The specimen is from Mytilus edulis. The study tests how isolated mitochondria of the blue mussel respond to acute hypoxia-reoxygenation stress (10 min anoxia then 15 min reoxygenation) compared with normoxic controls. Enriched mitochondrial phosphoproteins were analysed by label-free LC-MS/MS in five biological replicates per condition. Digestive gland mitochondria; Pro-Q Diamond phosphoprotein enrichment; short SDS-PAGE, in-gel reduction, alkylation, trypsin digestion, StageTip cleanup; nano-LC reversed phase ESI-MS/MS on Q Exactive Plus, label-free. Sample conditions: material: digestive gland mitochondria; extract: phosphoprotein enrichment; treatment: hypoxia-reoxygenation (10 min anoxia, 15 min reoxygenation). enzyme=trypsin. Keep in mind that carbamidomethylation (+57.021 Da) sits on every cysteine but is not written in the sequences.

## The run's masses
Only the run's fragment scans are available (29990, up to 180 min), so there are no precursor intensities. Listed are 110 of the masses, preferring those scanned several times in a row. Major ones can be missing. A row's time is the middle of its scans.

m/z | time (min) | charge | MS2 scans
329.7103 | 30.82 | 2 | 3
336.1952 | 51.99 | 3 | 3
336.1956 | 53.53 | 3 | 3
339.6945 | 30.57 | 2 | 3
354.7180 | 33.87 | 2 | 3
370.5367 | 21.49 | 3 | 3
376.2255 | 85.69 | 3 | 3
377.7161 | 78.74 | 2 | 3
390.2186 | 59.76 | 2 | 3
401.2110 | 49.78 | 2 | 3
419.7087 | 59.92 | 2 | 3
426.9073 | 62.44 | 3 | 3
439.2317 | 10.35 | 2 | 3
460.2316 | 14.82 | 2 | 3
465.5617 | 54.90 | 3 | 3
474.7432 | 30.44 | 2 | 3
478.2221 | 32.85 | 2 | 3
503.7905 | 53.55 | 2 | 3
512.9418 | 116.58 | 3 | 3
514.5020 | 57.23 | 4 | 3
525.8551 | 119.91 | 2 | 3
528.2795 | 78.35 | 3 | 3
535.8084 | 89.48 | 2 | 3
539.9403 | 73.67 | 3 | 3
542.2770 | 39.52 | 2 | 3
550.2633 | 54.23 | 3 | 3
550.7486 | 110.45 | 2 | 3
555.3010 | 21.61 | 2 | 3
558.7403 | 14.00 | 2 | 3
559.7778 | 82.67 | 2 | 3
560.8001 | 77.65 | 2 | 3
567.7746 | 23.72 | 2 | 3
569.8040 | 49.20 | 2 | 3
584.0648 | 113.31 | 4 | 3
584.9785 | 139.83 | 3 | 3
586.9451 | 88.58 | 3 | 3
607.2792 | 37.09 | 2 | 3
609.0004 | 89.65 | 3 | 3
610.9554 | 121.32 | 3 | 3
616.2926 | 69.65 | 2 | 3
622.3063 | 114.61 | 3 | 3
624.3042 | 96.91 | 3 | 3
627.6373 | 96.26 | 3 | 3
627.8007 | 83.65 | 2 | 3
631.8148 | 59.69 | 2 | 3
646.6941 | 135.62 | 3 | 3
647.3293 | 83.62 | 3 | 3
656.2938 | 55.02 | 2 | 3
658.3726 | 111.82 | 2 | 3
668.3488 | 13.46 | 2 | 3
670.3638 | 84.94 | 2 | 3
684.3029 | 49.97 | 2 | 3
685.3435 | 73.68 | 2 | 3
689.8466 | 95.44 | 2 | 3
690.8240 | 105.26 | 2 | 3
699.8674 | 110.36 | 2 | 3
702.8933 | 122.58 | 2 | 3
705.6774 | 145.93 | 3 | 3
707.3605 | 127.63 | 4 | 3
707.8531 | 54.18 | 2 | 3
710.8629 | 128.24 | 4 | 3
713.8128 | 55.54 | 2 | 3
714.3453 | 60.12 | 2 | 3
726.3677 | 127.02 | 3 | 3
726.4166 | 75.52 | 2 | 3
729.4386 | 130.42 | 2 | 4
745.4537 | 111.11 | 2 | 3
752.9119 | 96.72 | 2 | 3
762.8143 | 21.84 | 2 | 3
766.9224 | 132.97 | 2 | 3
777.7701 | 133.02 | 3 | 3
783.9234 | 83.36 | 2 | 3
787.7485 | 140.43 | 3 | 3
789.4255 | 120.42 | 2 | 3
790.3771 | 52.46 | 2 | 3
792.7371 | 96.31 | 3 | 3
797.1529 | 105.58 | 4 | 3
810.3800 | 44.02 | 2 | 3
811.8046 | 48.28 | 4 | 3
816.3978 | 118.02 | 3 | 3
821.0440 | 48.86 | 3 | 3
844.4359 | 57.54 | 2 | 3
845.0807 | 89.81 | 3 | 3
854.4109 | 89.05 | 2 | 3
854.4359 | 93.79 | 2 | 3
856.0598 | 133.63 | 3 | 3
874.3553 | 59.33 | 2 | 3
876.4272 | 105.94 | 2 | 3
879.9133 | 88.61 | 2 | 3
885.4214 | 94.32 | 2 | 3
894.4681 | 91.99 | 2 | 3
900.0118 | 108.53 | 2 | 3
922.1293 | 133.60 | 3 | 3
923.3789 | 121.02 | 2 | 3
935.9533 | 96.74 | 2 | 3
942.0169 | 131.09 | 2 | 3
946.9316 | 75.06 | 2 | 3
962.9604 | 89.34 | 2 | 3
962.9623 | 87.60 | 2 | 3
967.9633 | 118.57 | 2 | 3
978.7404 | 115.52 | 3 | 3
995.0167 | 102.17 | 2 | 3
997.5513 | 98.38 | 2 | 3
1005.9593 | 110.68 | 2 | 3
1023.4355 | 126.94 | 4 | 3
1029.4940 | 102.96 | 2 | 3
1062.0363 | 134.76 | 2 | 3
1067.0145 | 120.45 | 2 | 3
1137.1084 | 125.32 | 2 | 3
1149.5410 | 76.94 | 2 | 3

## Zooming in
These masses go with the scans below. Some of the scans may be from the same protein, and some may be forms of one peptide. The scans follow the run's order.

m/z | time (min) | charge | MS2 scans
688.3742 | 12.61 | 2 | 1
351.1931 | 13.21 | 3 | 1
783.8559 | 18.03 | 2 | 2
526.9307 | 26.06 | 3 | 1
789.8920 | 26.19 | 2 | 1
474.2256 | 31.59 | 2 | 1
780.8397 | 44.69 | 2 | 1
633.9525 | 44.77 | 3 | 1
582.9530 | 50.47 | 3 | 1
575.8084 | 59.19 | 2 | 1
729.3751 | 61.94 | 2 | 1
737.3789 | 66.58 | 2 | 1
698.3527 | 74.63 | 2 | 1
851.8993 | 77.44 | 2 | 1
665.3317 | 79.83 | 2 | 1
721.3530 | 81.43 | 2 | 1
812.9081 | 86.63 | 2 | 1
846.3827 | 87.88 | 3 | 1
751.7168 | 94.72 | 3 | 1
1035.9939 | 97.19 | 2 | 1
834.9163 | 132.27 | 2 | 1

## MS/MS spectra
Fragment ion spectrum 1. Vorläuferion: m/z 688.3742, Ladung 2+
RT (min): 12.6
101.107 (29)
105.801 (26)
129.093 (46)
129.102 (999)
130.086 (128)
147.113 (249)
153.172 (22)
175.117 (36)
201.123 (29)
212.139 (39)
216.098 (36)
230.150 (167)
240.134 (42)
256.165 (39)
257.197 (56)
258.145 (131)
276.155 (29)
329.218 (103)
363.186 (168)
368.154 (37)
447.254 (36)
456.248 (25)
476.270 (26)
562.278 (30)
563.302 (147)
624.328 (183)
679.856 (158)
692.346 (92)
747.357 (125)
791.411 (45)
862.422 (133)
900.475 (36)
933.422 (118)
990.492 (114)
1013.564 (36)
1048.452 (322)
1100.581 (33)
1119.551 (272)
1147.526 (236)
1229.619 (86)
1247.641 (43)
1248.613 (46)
Suggested sequence: KKEQAVESISEK
Confidence: 99%
Source protein: Uncharacterized protein (MEDL_9578, A0A8S3QH57)
Explained peaks:
147.113  y1
276.155  y2
363.186  y3
476.270  y4
563.302  y5
692.346  y6
791.411  y7
1119.551  y10
1247.641  y11
624.328  y11^2+
257.197  b2
900.475  b8
1013.564  b9
1100.581  b10
1229.619  b11
129.102  y1-18
130.086  y1-17
258.145  y2-18
101.107  a1
679.856  p-17^2+
201.123  int SI
Probably co-isolated: TKVDADANDQTAK [z=2] - b2 230.150, b3 329.218, y4 447.254, y5 562.278, y7 747.357, y9 933.422, y10 1048.452, y11 1147.526

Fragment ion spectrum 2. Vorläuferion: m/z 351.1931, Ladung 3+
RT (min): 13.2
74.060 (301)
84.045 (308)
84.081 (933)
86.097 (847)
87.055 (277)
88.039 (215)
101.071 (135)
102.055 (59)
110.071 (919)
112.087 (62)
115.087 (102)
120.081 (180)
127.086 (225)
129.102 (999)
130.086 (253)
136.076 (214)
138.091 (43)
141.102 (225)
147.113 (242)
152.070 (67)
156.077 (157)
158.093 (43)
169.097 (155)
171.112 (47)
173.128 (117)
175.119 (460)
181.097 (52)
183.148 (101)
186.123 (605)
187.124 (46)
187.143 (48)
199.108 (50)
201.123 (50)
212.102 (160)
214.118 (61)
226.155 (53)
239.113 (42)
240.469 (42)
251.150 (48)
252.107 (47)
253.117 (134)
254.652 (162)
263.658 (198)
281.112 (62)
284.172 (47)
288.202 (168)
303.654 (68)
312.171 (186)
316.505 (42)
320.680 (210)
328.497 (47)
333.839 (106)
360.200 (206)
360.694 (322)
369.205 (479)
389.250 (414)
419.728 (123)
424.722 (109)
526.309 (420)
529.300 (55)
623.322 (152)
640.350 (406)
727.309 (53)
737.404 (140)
Suggested sequence: NVTPNHTIR
Confidence: 99%
Source protein: GH3 domain-containing protein (MEDL_46063, A0A8S3TQ12)
Explained peaks:
175.119  y1
288.202  y2
389.250  y3
526.309  y4
263.658  y4^2+
640.350  y5
320.680  y5^2+
737.404  y6
369.205  y6^2+
419.728  y7^2+
214.118  b2
158.093  y1-17
254.652  y4-18^2+
623.322  y5-17
360.200  y6-18^2+
360.694  y6-17^2+
87.055  a1
186.123  a2
171.112  int TP-28
173.128  int VT-28
181.097  int TP-18
199.108  int TP
201.123  int VT
212.102  int PN
239.113  int HT
252.107  int NH
74.060  T immonium
86.097  L/I immonium
110.071  H immonium
112.087  R-17 immonium

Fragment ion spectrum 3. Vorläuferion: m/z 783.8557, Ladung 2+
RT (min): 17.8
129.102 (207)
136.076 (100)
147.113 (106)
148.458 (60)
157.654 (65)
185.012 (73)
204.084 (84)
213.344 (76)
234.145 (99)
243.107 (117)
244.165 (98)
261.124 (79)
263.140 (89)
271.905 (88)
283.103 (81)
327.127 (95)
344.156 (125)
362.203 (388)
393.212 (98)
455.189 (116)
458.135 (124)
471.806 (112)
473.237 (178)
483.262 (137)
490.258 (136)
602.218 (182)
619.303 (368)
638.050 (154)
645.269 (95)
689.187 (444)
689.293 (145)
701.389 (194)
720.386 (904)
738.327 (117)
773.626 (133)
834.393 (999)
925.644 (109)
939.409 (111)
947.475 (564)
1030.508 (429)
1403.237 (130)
Suggested sequence: ETNQM(+15.99)LSQEQQSK
Confidence: 99%
Source protein: Integrin alpha second immunoglobulin-like domain-containing protein (MEDL_62663, A0A8S3V8N9)
Explained peaks:
147.113  y1
234.145  y2
362.203  y3
490.258  y4
619.303  y5
834.393  y7
947.475  y8
129.102  y1-18
473.237  y4-17
1030.508  y9-64
327.127  b3-18
455.189  b4-18
602.218  b5-18
243.107  int NQ
261.124  int M(+15.99)L
344.156  int TNQ

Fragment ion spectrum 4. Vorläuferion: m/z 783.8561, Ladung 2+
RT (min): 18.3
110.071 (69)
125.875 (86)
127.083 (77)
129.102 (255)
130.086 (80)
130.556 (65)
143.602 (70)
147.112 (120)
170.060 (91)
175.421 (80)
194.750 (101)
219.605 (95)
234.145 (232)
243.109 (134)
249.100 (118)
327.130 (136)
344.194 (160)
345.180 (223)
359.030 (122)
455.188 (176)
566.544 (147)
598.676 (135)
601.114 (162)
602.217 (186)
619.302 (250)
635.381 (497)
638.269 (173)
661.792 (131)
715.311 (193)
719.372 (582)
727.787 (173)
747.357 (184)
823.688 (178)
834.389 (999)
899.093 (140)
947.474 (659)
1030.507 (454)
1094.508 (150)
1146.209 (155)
The same precursor as scan 3. Shared peaks include scan 3's y1, y2, y5, y7 and y8.
Suggested sequence: ETNQM(+15.99)LSQEQQSK
Confidence: 99%
Source protein: Integrin alpha second immunoglobulin-like domain-containing protein (MEDL_62663, A0A8S3V8N9)
Explained peaks:
147.112  y1
234.145  y2
619.302  y5
747.357  y6
834.389  y7
947.474  y8
1094.508  y9
129.102  y1-18
130.086  y1-17
344.194  y3-18
345.180  y3-17
1030.507  y9-64
327.130  b3-18
455.188  b4-18
602.217  b5-18
715.311  b6-18
243.109  int NQ

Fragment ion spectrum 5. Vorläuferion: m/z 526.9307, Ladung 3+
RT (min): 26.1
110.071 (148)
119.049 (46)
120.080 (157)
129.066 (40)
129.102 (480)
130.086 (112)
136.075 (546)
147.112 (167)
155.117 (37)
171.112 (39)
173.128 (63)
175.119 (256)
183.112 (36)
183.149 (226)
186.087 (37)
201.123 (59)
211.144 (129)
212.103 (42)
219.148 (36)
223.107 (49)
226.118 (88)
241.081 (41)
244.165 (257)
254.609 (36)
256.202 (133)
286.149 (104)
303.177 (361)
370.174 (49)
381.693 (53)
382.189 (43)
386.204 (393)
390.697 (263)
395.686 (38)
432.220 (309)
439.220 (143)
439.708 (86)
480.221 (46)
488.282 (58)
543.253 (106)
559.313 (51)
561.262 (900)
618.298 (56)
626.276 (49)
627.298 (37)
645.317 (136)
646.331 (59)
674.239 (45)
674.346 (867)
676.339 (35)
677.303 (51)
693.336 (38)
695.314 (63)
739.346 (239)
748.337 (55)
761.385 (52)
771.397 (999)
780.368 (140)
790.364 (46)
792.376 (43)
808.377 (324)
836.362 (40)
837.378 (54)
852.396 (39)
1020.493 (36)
Suggested sequence: KKDEGSYPLEEQR
Confidence: 99%
Source protein: Syndecan (MEDL_66476, A0A8S3VA31)
Explained peaks:
175.119  y1
303.177  y2
432.220  y3
561.262  y4
674.346  y5
771.397  y6
386.204  y6^2+
129.102  b2^2+
645.317  b6
808.377  b7
286.149  y2-17
543.253  y4-18
790.364  b7-18
395.686  b7-18^2+
183.149  int PL-28
211.144  int PL
136.075  Y immonium

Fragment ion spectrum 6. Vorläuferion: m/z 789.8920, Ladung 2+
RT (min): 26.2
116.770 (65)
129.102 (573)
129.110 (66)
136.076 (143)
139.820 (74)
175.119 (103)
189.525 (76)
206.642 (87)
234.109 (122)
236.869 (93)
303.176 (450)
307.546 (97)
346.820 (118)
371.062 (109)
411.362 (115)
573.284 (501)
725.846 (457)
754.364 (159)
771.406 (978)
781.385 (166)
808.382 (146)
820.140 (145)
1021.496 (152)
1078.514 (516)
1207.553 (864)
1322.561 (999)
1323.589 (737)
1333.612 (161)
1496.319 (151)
The same neutral mass as scan 5, at another charge and at about the same time. Recurring here: that scan's b7, y1, y2 and y6.
Suggested sequence: KKDEGSYPLEEQR
Confidence: 99%
Source protein: Syndecan (MEDL_66476, A0A8S3VA31)
Explained peaks:
175.119  y1
303.176  y2
771.406  y6
1021.496  y8
1078.514  y9
1207.553  y10
1322.561  y11
725.846  y12^2+
808.382  b7
754.364  y6-17
781.385  p-17^2+
136.076  Y immonium

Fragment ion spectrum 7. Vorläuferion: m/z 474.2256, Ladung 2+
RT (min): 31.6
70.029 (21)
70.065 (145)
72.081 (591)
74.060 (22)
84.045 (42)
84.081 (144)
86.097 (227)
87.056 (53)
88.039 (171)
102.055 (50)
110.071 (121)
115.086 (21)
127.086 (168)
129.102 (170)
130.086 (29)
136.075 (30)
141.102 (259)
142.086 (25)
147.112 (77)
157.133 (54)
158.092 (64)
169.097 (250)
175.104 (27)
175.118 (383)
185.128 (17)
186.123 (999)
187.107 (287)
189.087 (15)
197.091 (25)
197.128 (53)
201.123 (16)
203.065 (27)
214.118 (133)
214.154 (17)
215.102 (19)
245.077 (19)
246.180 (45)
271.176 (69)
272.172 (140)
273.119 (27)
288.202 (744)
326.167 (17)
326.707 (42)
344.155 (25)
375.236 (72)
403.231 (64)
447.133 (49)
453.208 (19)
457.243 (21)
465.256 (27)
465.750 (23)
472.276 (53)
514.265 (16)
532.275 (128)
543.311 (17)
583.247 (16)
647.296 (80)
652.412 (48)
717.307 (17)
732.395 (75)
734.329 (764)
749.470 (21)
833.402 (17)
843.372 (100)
Suggested sequence: NVSDEDLR
Confidence: 99%
Source protein: NAPA (MEDL_7155, A0A8S3Q9Q9)
Explained peaks:
175.118  y1
288.202  y2
403.231  y3
532.275  y4
647.296  y5
734.329  y6
833.402  y7
214.118  b2
158.092  y1-17
271.176  y2-17
514.265  y4-18
717.307  y6-17
197.091  b2-17
87.056  a1
186.123  a2
169.097  int VS-18
187.107  int VS
203.065  int SD
245.077  int DE
447.133  int SDED
72.081  V immonium
84.045  E-18 immonium
86.097  L/I immonium
88.039  D immonium
102.055  E immonium

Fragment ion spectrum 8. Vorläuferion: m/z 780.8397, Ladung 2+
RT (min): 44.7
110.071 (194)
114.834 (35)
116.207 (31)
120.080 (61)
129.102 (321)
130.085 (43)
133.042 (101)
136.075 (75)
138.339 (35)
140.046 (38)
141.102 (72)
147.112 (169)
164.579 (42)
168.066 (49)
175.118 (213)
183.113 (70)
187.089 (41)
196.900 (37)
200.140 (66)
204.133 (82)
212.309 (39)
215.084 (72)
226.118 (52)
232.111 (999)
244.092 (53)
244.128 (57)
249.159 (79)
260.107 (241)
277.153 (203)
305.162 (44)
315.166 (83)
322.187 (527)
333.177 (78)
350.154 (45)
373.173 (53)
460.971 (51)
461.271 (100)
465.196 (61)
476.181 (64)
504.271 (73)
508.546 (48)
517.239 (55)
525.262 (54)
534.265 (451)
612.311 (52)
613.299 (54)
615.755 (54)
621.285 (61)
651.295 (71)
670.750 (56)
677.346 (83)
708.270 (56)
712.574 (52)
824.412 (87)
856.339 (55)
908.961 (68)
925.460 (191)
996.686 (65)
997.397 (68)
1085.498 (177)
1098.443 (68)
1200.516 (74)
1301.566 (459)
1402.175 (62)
Suggested sequence: CVTDCTFTDKEGK
Confidence: 99%
Source protein: MRH domain-containing protein (MEDL_66244, A0A8S3V980)
Explained peaks:
147.112  y1
204.133  y2
333.177  y3
461.271  y4
677.346  y6
824.412  y7
925.460  y8
1085.498  y9
1200.516  y10
1301.566  y11
651.295  y11^2+
260.107  b2
476.181  b4
129.102  y1-18
130.085  y1-17
315.166  y3-18
670.750  b11-17^2+
133.042  a1
232.111  a2
244.128  int DK
373.173  int DKE
465.196  int TFTD
120.080  F immonium

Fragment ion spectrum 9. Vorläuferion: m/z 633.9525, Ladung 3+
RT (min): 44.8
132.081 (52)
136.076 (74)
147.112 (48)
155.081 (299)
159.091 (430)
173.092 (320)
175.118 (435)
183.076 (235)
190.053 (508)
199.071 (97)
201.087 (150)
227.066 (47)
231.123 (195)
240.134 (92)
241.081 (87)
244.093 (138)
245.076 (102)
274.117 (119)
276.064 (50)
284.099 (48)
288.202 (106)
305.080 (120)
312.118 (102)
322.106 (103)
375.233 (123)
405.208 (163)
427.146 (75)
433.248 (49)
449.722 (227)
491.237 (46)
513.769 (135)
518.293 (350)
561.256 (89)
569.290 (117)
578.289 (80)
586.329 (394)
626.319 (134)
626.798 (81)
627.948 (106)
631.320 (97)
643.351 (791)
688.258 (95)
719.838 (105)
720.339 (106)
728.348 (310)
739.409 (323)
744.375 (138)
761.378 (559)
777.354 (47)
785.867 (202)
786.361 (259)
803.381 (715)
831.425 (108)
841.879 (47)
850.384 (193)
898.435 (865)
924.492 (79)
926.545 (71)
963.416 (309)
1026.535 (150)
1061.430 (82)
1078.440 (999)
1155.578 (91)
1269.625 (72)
Suggested sequence: EAEDWNEKHQDLTER
Confidence: 99%
Source protein: Uncharacterized protein (MEDL_9578, A0A8S3QH57)
Explained peaks:
175.118  y1
405.208  y3
518.293  y4
761.378  y6
898.435  y7
449.722  y7^2+
1026.535  y8
513.769  y8^2+
1155.578  y9
578.289  y9^2+
1269.625  y10
728.348  y11^2+
785.867  y12^2+
850.384  y13^2+
201.087  b2
569.290  y9-18^2+
626.798  y10-17^2+
719.838  y11-17^2+
777.354  y12-17^2+
841.879  y13-17^2+
183.076  b2-18
312.118  b3-18
427.146  b4-18
173.092  a2
627.948  p-18^3+
227.066  int ED-18
244.093  int NE
245.076  int ED
159.091  W immonium
720.339  y11-17^2+ isotope

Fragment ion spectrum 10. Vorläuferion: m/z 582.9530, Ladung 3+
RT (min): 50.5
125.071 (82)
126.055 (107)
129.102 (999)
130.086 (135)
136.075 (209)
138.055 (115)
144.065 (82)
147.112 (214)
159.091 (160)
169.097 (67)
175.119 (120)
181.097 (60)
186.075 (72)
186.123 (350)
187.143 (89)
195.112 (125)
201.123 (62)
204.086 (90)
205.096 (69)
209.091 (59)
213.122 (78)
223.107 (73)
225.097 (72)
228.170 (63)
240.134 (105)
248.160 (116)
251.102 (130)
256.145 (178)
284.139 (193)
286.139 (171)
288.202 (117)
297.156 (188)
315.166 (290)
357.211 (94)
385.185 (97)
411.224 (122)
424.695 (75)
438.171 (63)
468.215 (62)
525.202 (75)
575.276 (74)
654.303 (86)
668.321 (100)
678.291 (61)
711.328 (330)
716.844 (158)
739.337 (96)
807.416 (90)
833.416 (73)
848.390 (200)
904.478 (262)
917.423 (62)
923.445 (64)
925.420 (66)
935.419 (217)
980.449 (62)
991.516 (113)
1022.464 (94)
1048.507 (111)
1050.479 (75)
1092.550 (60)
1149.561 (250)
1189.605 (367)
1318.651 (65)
Suggested sequence: GKEPWTLSHGGADYTK
Confidence: 99%
Source protein: Electron transfer flavoprotein-ubiquinone oxidoreductase (MEDL_55155, A0A8S3UL54)
Explained peaks:
147.112  y1
248.160  y2
411.224  y3
654.303  y6
711.328  y7
848.390  y8
424.695  y8^2+
935.419  y9
468.215  y9^2+
1048.507  y10
1149.561  y11
575.276  y11^2+
668.321  y12^2+
716.844  y13^2+
186.123  b2
315.166  b3
129.102  y1-18
130.086  y1-17
917.423  y9-18
169.097  b2-17
297.156  b3-18
201.123  int LS
225.097  int SH
256.145  int PW-28
284.139  int PW
385.185  int PWT
136.075  Y immonium
159.091  W immonium

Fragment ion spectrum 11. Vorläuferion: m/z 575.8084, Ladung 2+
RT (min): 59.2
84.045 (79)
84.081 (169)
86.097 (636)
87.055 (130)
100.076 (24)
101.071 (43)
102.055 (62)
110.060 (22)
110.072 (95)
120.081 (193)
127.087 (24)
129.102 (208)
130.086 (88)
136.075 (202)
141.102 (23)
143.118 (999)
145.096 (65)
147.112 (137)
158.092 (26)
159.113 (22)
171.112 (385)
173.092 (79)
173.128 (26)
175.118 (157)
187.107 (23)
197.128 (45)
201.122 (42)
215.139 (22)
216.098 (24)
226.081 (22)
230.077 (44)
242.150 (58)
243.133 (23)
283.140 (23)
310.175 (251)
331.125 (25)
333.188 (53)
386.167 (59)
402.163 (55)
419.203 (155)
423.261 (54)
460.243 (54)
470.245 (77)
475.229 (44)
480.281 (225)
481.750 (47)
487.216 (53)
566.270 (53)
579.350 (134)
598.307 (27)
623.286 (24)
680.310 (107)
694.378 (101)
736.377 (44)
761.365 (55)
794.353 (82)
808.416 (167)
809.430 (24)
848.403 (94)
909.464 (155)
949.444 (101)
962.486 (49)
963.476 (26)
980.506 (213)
Suggested sequence: GIATNDVGIYK
Confidence: 99%
Source protein: Electron transfer flavoprotein-ubiquinone oxidoreductase (MEDL_55155, A0A8S3UL54)
Explained peaks:
147.112  y1
310.175  y2
423.261  y3
480.281  y4
579.350  y5
694.378  y6
808.416  y7
909.464  y8
980.506  y9
171.112  b2
242.150  b3
129.102  y1-18
130.086  y1-17
962.486  y9-18
963.476  y9-17
481.750  y9-18^2+
143.118  a2
145.096  int AT-28
173.092  int AT
216.098  int TN
230.077  int ND
331.125  int TND
386.167  int NDVG
402.163  int ATND
84.081  K-17 immonium
86.097  L/I immonium
87.055  N immonium
136.075  Y immonium

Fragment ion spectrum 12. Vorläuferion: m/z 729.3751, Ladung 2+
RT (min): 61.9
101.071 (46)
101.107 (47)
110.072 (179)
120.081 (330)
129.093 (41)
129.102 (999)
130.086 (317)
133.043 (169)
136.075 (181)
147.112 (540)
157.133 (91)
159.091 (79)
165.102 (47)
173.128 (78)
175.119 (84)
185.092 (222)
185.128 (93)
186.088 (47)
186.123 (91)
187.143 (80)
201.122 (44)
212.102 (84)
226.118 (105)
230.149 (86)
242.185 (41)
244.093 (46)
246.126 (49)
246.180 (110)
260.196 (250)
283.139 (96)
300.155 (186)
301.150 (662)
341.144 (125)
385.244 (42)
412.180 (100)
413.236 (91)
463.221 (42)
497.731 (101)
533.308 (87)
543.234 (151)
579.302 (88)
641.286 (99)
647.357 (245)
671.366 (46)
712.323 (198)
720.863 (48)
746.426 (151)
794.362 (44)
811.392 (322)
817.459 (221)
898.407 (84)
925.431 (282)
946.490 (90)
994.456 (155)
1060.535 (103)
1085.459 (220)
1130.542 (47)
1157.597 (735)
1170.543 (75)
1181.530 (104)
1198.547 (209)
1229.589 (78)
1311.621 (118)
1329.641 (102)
Suggested sequence: KGDPNEAVNCLLK
Confidence: 99%
Source protein: NAPA (MEDL_7155, A0A8S3Q9Q9)
Explained peaks:
147.112  y1
260.196  y2
533.308  y4
647.357  y5
746.426  y6
817.459  y7
946.490  y8
1060.535  y9
1157.597  y10
579.302  y10^2+
1329.641  y12
186.123  b2
301.150  b3
641.286  b6
712.323  b7
811.392  b8
925.431  b9
463.221  b9^2+
1085.459  b10
543.234  b10^2+
1198.547  b11
1311.621  b12
129.102  y1-18
130.086  y1-17
242.185  y2-18
283.139  b3-18
794.362  b8-17
1181.530  b11-17
101.107  a1
720.863  p-17^2+
212.102  int PN
244.093  int NE
300.155  int EAV
341.144  int PNE
412.180  int PNEA
133.043  C(cam) immonium

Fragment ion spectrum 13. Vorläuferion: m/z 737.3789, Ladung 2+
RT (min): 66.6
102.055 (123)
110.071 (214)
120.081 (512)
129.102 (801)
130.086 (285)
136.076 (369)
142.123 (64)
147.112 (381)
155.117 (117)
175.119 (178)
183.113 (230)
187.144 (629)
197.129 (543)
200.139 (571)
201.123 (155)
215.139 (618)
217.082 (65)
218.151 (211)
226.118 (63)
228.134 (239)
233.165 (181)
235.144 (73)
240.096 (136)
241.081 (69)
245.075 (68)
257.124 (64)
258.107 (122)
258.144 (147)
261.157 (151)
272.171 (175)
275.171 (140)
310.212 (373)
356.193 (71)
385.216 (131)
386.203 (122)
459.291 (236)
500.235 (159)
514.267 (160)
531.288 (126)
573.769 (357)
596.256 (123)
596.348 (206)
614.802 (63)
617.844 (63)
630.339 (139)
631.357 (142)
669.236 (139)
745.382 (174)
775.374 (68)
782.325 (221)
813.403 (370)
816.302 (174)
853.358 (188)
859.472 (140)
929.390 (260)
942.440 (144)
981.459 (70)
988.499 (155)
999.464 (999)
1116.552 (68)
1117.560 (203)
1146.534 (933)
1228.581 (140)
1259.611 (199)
Suggested sequence: ITIFGEGCHGALAK
Confidence: 99%
Source protein: Electron transfer flavoprotein-ubiquinone oxidoreductase (MEDL_55155, A0A8S3UL54)
Explained peaks:
147.112  y1
218.151  y2
459.291  y5
596.348  y6
813.403  y8
942.440  y9
999.464  y10
500.235  y10^2+
1146.534  y11
573.769  y11^2+
1259.611  y12
215.139  b2
129.102  y1-18
130.086  y1-17
200.139  y2-18
201.123  y2-17
981.459  y10-18
197.129  b2-18
310.212  b3-18
187.144  a2
233.165  int IF-28
261.157  int IF
102.055  E immonium
110.071  H immonium
120.081  F immonium

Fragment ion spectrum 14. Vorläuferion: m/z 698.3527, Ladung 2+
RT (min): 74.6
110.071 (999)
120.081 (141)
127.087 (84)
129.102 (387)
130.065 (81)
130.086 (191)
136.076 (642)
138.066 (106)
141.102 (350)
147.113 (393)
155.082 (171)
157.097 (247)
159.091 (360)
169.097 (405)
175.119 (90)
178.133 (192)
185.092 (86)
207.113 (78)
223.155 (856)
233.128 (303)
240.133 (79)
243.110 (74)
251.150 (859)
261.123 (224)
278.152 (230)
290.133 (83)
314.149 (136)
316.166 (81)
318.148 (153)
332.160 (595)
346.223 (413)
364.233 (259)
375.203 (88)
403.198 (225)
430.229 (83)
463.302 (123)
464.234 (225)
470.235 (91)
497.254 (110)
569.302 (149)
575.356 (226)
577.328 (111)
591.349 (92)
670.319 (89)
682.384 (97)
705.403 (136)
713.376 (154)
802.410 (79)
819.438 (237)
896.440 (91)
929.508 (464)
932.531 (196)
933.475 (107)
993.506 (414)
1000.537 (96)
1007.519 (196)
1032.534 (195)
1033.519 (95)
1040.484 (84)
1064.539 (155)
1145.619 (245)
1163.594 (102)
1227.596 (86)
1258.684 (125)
Suggested sequence: GPYAPSMTPYAIK
Confidence: 90%
Source protein: Failed axon connections homolog (MEDL_43008, A0A8S3TF18)
Explained peaks:
147.113  y1
591.349  y5
1007.519  y9
155.082  b2
318.148  b3
129.102  y1-18
130.086  y1-17
127.087  a2
136.076  Y immonium
Probably co-isolated: HLIVNQNIWMK [z=2] - b2 251.150, y2 278.152, b3 364.233, b4 463.302, y3 464.234, b6 705.403, b8 932.531, y8 1032.534

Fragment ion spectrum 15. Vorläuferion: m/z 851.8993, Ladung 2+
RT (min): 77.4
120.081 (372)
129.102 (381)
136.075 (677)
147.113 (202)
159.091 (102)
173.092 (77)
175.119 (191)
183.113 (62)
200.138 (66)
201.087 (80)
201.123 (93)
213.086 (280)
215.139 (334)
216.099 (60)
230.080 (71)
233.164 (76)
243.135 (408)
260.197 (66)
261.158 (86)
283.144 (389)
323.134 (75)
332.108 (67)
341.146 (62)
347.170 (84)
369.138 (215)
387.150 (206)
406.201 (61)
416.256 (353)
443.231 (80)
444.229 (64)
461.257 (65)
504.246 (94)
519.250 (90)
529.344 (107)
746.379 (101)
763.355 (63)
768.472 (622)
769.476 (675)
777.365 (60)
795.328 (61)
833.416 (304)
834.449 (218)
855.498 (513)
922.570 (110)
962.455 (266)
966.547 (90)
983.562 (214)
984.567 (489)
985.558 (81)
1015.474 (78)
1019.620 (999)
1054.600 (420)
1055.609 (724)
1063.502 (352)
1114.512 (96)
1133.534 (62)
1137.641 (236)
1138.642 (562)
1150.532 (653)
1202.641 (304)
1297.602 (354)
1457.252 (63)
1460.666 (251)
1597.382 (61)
Suggested sequence: LEYFSTESNIQESR
Confidence: 99%
Source protein: Uncharacterized protein (MEDL_62771, A0A8S3V8T9)
Explained peaks:
175.119  y1
519.250  y4
746.379  y6
833.416  y7
962.455  y8
1063.502  y9
1150.532  y10
1297.602  y11
1460.666  y12
243.135  b2
406.201  b3
215.139  a2
120.081  F immonium
136.075  Y immonium

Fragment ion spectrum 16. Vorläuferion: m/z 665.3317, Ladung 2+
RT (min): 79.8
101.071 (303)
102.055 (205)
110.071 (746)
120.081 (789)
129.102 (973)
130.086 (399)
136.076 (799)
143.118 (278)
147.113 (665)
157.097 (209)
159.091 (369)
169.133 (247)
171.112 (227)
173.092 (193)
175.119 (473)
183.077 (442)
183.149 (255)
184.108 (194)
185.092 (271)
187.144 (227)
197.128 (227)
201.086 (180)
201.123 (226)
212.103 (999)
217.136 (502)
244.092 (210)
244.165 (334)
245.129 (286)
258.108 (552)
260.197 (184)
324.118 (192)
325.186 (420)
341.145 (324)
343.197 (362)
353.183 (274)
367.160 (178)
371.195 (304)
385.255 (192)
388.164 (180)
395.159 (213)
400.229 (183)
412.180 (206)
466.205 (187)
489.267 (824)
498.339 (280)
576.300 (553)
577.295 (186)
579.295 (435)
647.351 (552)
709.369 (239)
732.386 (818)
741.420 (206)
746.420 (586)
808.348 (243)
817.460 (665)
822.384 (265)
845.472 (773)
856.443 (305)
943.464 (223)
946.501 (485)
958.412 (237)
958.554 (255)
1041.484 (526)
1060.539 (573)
Against scan 12, the neutral mass is about 128.09 Da lighter. Shared peaks include scan 12's y1, y2, y5, y6, y7, y8, y9 and y10^2+.
Suggested sequence: GDPNEAVNCLLK
Confidence: 90%
Source protein: NAPA (MEDL_7155, A0A8S3Q9Q9)
Explained peaks:
147.113  y1
260.197  y2
647.351  y5
746.420  y6
817.460  y7
946.501  y8
1060.539  y9
579.295  y10^2+
129.102  y1-18
130.086  y1-17
102.055  E immonium

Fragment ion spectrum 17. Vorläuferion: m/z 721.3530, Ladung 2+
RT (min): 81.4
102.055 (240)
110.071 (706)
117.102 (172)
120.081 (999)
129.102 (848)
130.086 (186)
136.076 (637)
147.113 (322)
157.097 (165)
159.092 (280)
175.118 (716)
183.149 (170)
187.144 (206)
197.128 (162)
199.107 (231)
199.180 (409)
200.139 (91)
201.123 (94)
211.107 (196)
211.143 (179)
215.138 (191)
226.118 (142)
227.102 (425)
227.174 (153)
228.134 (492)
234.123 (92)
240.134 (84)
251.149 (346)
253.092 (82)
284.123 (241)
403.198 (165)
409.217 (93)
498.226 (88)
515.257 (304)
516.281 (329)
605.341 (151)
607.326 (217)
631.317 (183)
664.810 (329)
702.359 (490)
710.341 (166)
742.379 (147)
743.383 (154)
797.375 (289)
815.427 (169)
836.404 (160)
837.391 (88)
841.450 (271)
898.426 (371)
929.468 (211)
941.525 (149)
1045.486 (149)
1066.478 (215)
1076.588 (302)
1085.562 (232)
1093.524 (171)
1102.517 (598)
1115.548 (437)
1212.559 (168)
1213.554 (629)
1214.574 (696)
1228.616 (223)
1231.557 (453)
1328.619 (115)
Suggested sequence: IPEGFTSTAESFR
Confidence: 99%
Source protein: MRH domain-containing protein (MEDL_66244, A0A8S3V980)
Explained peaks:
175.118  y1
409.217  y3
710.341  y6
797.375  y7
898.426  y8
1045.486  y9
1102.517  y10
1231.557  y11
1328.619  y12
664.810  y12^2+
211.143  b2
1213.554  y11-18
183.149  a2
284.123  int PEG
102.055  E immonium
120.081  F immonium

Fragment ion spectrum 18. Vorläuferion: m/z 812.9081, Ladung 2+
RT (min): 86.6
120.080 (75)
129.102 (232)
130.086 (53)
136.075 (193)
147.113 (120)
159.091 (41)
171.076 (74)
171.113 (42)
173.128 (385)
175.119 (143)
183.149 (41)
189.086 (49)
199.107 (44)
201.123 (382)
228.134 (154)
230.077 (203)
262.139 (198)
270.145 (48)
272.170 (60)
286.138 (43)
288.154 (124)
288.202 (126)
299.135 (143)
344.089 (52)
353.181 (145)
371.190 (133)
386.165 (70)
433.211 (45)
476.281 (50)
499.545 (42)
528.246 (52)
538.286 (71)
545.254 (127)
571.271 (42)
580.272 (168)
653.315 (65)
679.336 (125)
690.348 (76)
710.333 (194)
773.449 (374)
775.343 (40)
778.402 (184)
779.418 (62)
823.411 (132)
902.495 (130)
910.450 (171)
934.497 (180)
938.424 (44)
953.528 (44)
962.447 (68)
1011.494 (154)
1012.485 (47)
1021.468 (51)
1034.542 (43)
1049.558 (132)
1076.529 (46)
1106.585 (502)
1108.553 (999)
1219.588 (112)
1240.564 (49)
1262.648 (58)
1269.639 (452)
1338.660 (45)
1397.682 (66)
Suggested sequence: SLSTQPTSLGDYIDK
Confidence: 99%
Source protein: MRH domain-containing protein (MEDL_66244, A0A8S3V980)
Explained peaks:
147.113  y1
262.139  y2
538.286  y4
653.315  y5
710.333  y6
823.411  y7
910.450  y8
1011.494  y9
1108.553  y10
201.123  b2
288.154  b3
129.102  y1-18
130.086  y1-17
1219.588  y11-17
270.145  b3-18
371.190  b4-18
173.128  a2
171.076  int ST-18
171.113  int LG
189.086  int ST
199.107  int PT
286.138  int PTS
571.271  int PTSLGD
136.075  Y immonium

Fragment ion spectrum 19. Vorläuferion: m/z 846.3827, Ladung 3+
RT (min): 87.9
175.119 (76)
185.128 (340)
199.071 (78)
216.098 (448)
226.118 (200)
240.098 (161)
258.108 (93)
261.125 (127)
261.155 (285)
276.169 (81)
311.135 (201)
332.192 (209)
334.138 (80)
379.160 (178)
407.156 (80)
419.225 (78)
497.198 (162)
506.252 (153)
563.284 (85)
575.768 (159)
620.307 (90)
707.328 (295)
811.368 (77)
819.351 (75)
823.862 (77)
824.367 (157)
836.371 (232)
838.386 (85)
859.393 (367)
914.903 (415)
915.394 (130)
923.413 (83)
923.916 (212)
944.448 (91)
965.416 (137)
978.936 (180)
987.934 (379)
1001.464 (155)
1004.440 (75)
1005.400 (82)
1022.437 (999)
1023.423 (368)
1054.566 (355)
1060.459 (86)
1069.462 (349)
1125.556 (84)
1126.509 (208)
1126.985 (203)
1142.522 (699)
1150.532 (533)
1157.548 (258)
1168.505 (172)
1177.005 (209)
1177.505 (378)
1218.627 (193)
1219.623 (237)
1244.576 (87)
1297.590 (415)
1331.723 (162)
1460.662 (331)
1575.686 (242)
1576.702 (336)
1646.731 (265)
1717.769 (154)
Suggested sequence: AITNYEQAADYFKGEESNSSANK
Confidence: 99%
Source protein: NAPA (MEDL_7155, A0A8S3Q9Q9)
Explained peaks:
261.155  y2
332.192  y3
419.225  y4
506.252  y5
620.307  y6
707.328  y7
836.371  y8
965.416  y9
1022.437  y10
1150.532  y11
575.768  y11^2+
1297.590  y12
1460.662  y13
1575.686  y14
1646.731  y15
823.862  y15^2+
1717.769  y16
859.393  y16^2+
923.413  y17^2+
987.934  y18^2+
1069.462  y19^2+
1177.005  y21^2+
185.128  b2
563.284  b5
819.351  y8-17
1004.440  y10-18
1005.400  y10-17
914.903  y17-17^2+
978.936  y18-18^2+
1168.505  y21-17^2+
944.448  b9-18
1060.459  b10-17
216.098  int TN
240.098  int EQ-18
258.108  int EQ
276.169  int FK
379.160  int TNY
407.156  int NYE
497.198  int ADYF
1177.505  y21^2+ isotope
1576.702  y14 isotope

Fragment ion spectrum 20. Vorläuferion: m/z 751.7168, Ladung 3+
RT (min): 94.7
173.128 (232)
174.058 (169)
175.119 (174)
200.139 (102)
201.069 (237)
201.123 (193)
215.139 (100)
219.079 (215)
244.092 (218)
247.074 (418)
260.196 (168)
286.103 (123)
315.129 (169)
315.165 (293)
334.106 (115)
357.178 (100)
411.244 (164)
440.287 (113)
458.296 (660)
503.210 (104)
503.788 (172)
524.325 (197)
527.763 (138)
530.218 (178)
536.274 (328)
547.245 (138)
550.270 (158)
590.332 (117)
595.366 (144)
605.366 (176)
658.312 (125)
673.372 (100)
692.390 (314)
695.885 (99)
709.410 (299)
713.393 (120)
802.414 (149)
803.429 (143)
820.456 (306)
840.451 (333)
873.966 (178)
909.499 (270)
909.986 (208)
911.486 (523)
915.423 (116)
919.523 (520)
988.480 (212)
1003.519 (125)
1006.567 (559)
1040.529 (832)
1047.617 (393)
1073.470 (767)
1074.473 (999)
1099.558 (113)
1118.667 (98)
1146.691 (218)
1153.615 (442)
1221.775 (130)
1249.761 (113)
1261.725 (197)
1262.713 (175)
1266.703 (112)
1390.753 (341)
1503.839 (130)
Suggested sequence: no peptide assigned

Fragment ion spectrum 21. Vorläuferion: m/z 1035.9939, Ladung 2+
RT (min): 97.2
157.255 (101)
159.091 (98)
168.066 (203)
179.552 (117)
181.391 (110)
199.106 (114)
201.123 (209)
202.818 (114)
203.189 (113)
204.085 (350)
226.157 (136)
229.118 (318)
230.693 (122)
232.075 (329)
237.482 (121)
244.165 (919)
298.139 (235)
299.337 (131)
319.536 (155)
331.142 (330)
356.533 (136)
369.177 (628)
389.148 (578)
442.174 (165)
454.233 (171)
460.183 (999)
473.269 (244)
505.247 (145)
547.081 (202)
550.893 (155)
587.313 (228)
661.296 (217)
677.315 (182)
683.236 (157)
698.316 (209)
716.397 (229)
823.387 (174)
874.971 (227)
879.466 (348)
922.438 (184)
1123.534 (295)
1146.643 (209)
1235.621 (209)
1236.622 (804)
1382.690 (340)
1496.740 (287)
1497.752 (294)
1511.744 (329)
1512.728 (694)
Suggested sequence: unassigned

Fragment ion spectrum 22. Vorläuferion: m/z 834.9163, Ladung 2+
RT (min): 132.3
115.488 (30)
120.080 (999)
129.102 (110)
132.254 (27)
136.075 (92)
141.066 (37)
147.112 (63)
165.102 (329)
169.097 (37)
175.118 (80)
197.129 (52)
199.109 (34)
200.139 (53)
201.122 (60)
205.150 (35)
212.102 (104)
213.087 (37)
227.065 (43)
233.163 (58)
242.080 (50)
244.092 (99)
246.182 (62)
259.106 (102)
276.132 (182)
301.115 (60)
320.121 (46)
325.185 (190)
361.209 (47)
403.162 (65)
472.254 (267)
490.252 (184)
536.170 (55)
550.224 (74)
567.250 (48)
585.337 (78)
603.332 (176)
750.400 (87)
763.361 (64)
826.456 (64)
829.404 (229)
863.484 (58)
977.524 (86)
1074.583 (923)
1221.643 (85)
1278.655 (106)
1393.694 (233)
Suggested sequence: FQDGFPNLFIEDVK
Confidence: 99%
Source protein: Ribose-phosphate pyrophosphokinase 3, chloroplastic,Ribose-phosphate pyrophosphokinase 4,Ribose-phosphate pyrophosphokinase 3, mitochondrial (MEDL_38004, A0A8S3STC7)
Explained peaks:
147.112  y1
246.182  y2
361.209  y3
490.252  y4
603.332  y5
750.400  y6
863.484  y7
977.524  y8
1074.583  y9
1221.643  y10
1278.655  y11
1393.694  y12
276.132  b2
129.102  y1-18
259.106  b2-17
212.102  int PN
244.092  int QD
301.115  int QDG
320.121  int DGF
325.185  int PNL
472.254  int FPNL
585.337  int PNLFI
120.080  F immonium

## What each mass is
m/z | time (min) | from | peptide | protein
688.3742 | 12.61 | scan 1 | KKEQAVESISEK | Uncharacterized protein (A0A8S3QH57)
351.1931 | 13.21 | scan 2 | NVTPNHTIR | GH3 domain-containing protein (A0A8S3TQ12)
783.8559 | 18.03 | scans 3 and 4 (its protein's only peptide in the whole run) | ETNQM(+15.99)LSQEQQSK | Integrin alpha second immunoglobulin-like domain-containing protein (A0A8S3V8N9) (rests on one peptide)
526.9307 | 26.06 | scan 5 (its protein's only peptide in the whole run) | KKDEGSYPLEEQR | Syndecan (A0A8S3VA31) (rests on one peptide)
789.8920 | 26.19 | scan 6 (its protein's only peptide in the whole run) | KKDEGSYPLEEQR | Syndecan (A0A8S3VA31) (rests on one peptide)
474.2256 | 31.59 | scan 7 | NVSDEDLR | NAPA (A0A8S3Q9Q9)
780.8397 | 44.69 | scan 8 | CVTDCTFTDKEGK | MRH domain-containing protein (A0A8S3V980)
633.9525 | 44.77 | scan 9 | EAEDWNEKHQDLTER | Uncharacterized protein (A0A8S3QH57)
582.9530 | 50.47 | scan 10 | GKEPWTLSHGGADYTK | Electron transfer flavoprotein-ubiquinone oxidoreductase (A0A8S3UL54)
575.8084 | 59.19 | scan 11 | GIATNDVGIYK | Electron transfer flavoprotein-ubiquinone oxidoreductase (A0A8S3UL54)
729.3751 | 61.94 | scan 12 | KGDPNEAVNCLLK | NAPA (A0A8S3Q9Q9)
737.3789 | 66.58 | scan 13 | ITIFGEGCHGALAK | Electron transfer flavoprotein-ubiquinone oxidoreductase (A0A8S3UL54)
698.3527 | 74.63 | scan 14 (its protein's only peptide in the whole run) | GPYAPSMTPYAIK | Failed axon connections homolog (A0A8S3TF18) (rests on one peptide)
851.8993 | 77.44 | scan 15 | LEYFSTESNIQESR | Uncharacterized protein (A0A8S3V8T9)
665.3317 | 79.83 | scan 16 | GDPNEAVNCLLK | NAPA (A0A8S3Q9Q9)
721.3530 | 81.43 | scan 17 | IPEGFTSTAESFR | MRH domain-containing protein (A0A8S3V980)
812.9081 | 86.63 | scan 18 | SLSTQPTSLGDYIDK | MRH domain-containing protein (A0A8S3V980)
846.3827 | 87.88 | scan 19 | AITNYEQAADYFKGEESNSSANK | NAPA (A0A8S3Q9Q9)
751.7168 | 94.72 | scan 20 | unassigned | -
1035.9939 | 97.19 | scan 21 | unassigned | -
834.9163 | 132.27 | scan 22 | FQDGFPNLFIEDVK | Ribose-phosphate pyrophosphokinase 3, chloroplastic,Ribose-phosphate pyrophosphokinase 4,Ribose-phosphate pyrophosphokinase 3, mitochondrial (A0A8S3STC7)

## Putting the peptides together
- Scans 1 and 9: 2 peptides of Uncharacterized protein (MEDL_9578, A0A8S3QH57). These scans cover residues 23-34 and 76-90 of its 501 residues.
- Scans 7, 12, 16 and 19: 4 peptides of NAPA (MEDL_7155, A0A8S3Q9Q9). These scans cover residues 89-101, 136-158 and 281-288 of its 288 residues.
- Scans 8, 17 and 18: 3 peptides of MRH domain-containing protein (MEDL_66244, A0A8S3V980). These scans cover residues 106-118, 642-654 and 737-751 of its 974 residues.
- Scans 10, 11 and 13: 3 peptides of Electron transfer flavoprotein-ubiquinone oxidoreductase (MEDL_55155, A0A8S3UL54). These scans cover residues 218-228, 246-259 and 486-501 of its 623 residues.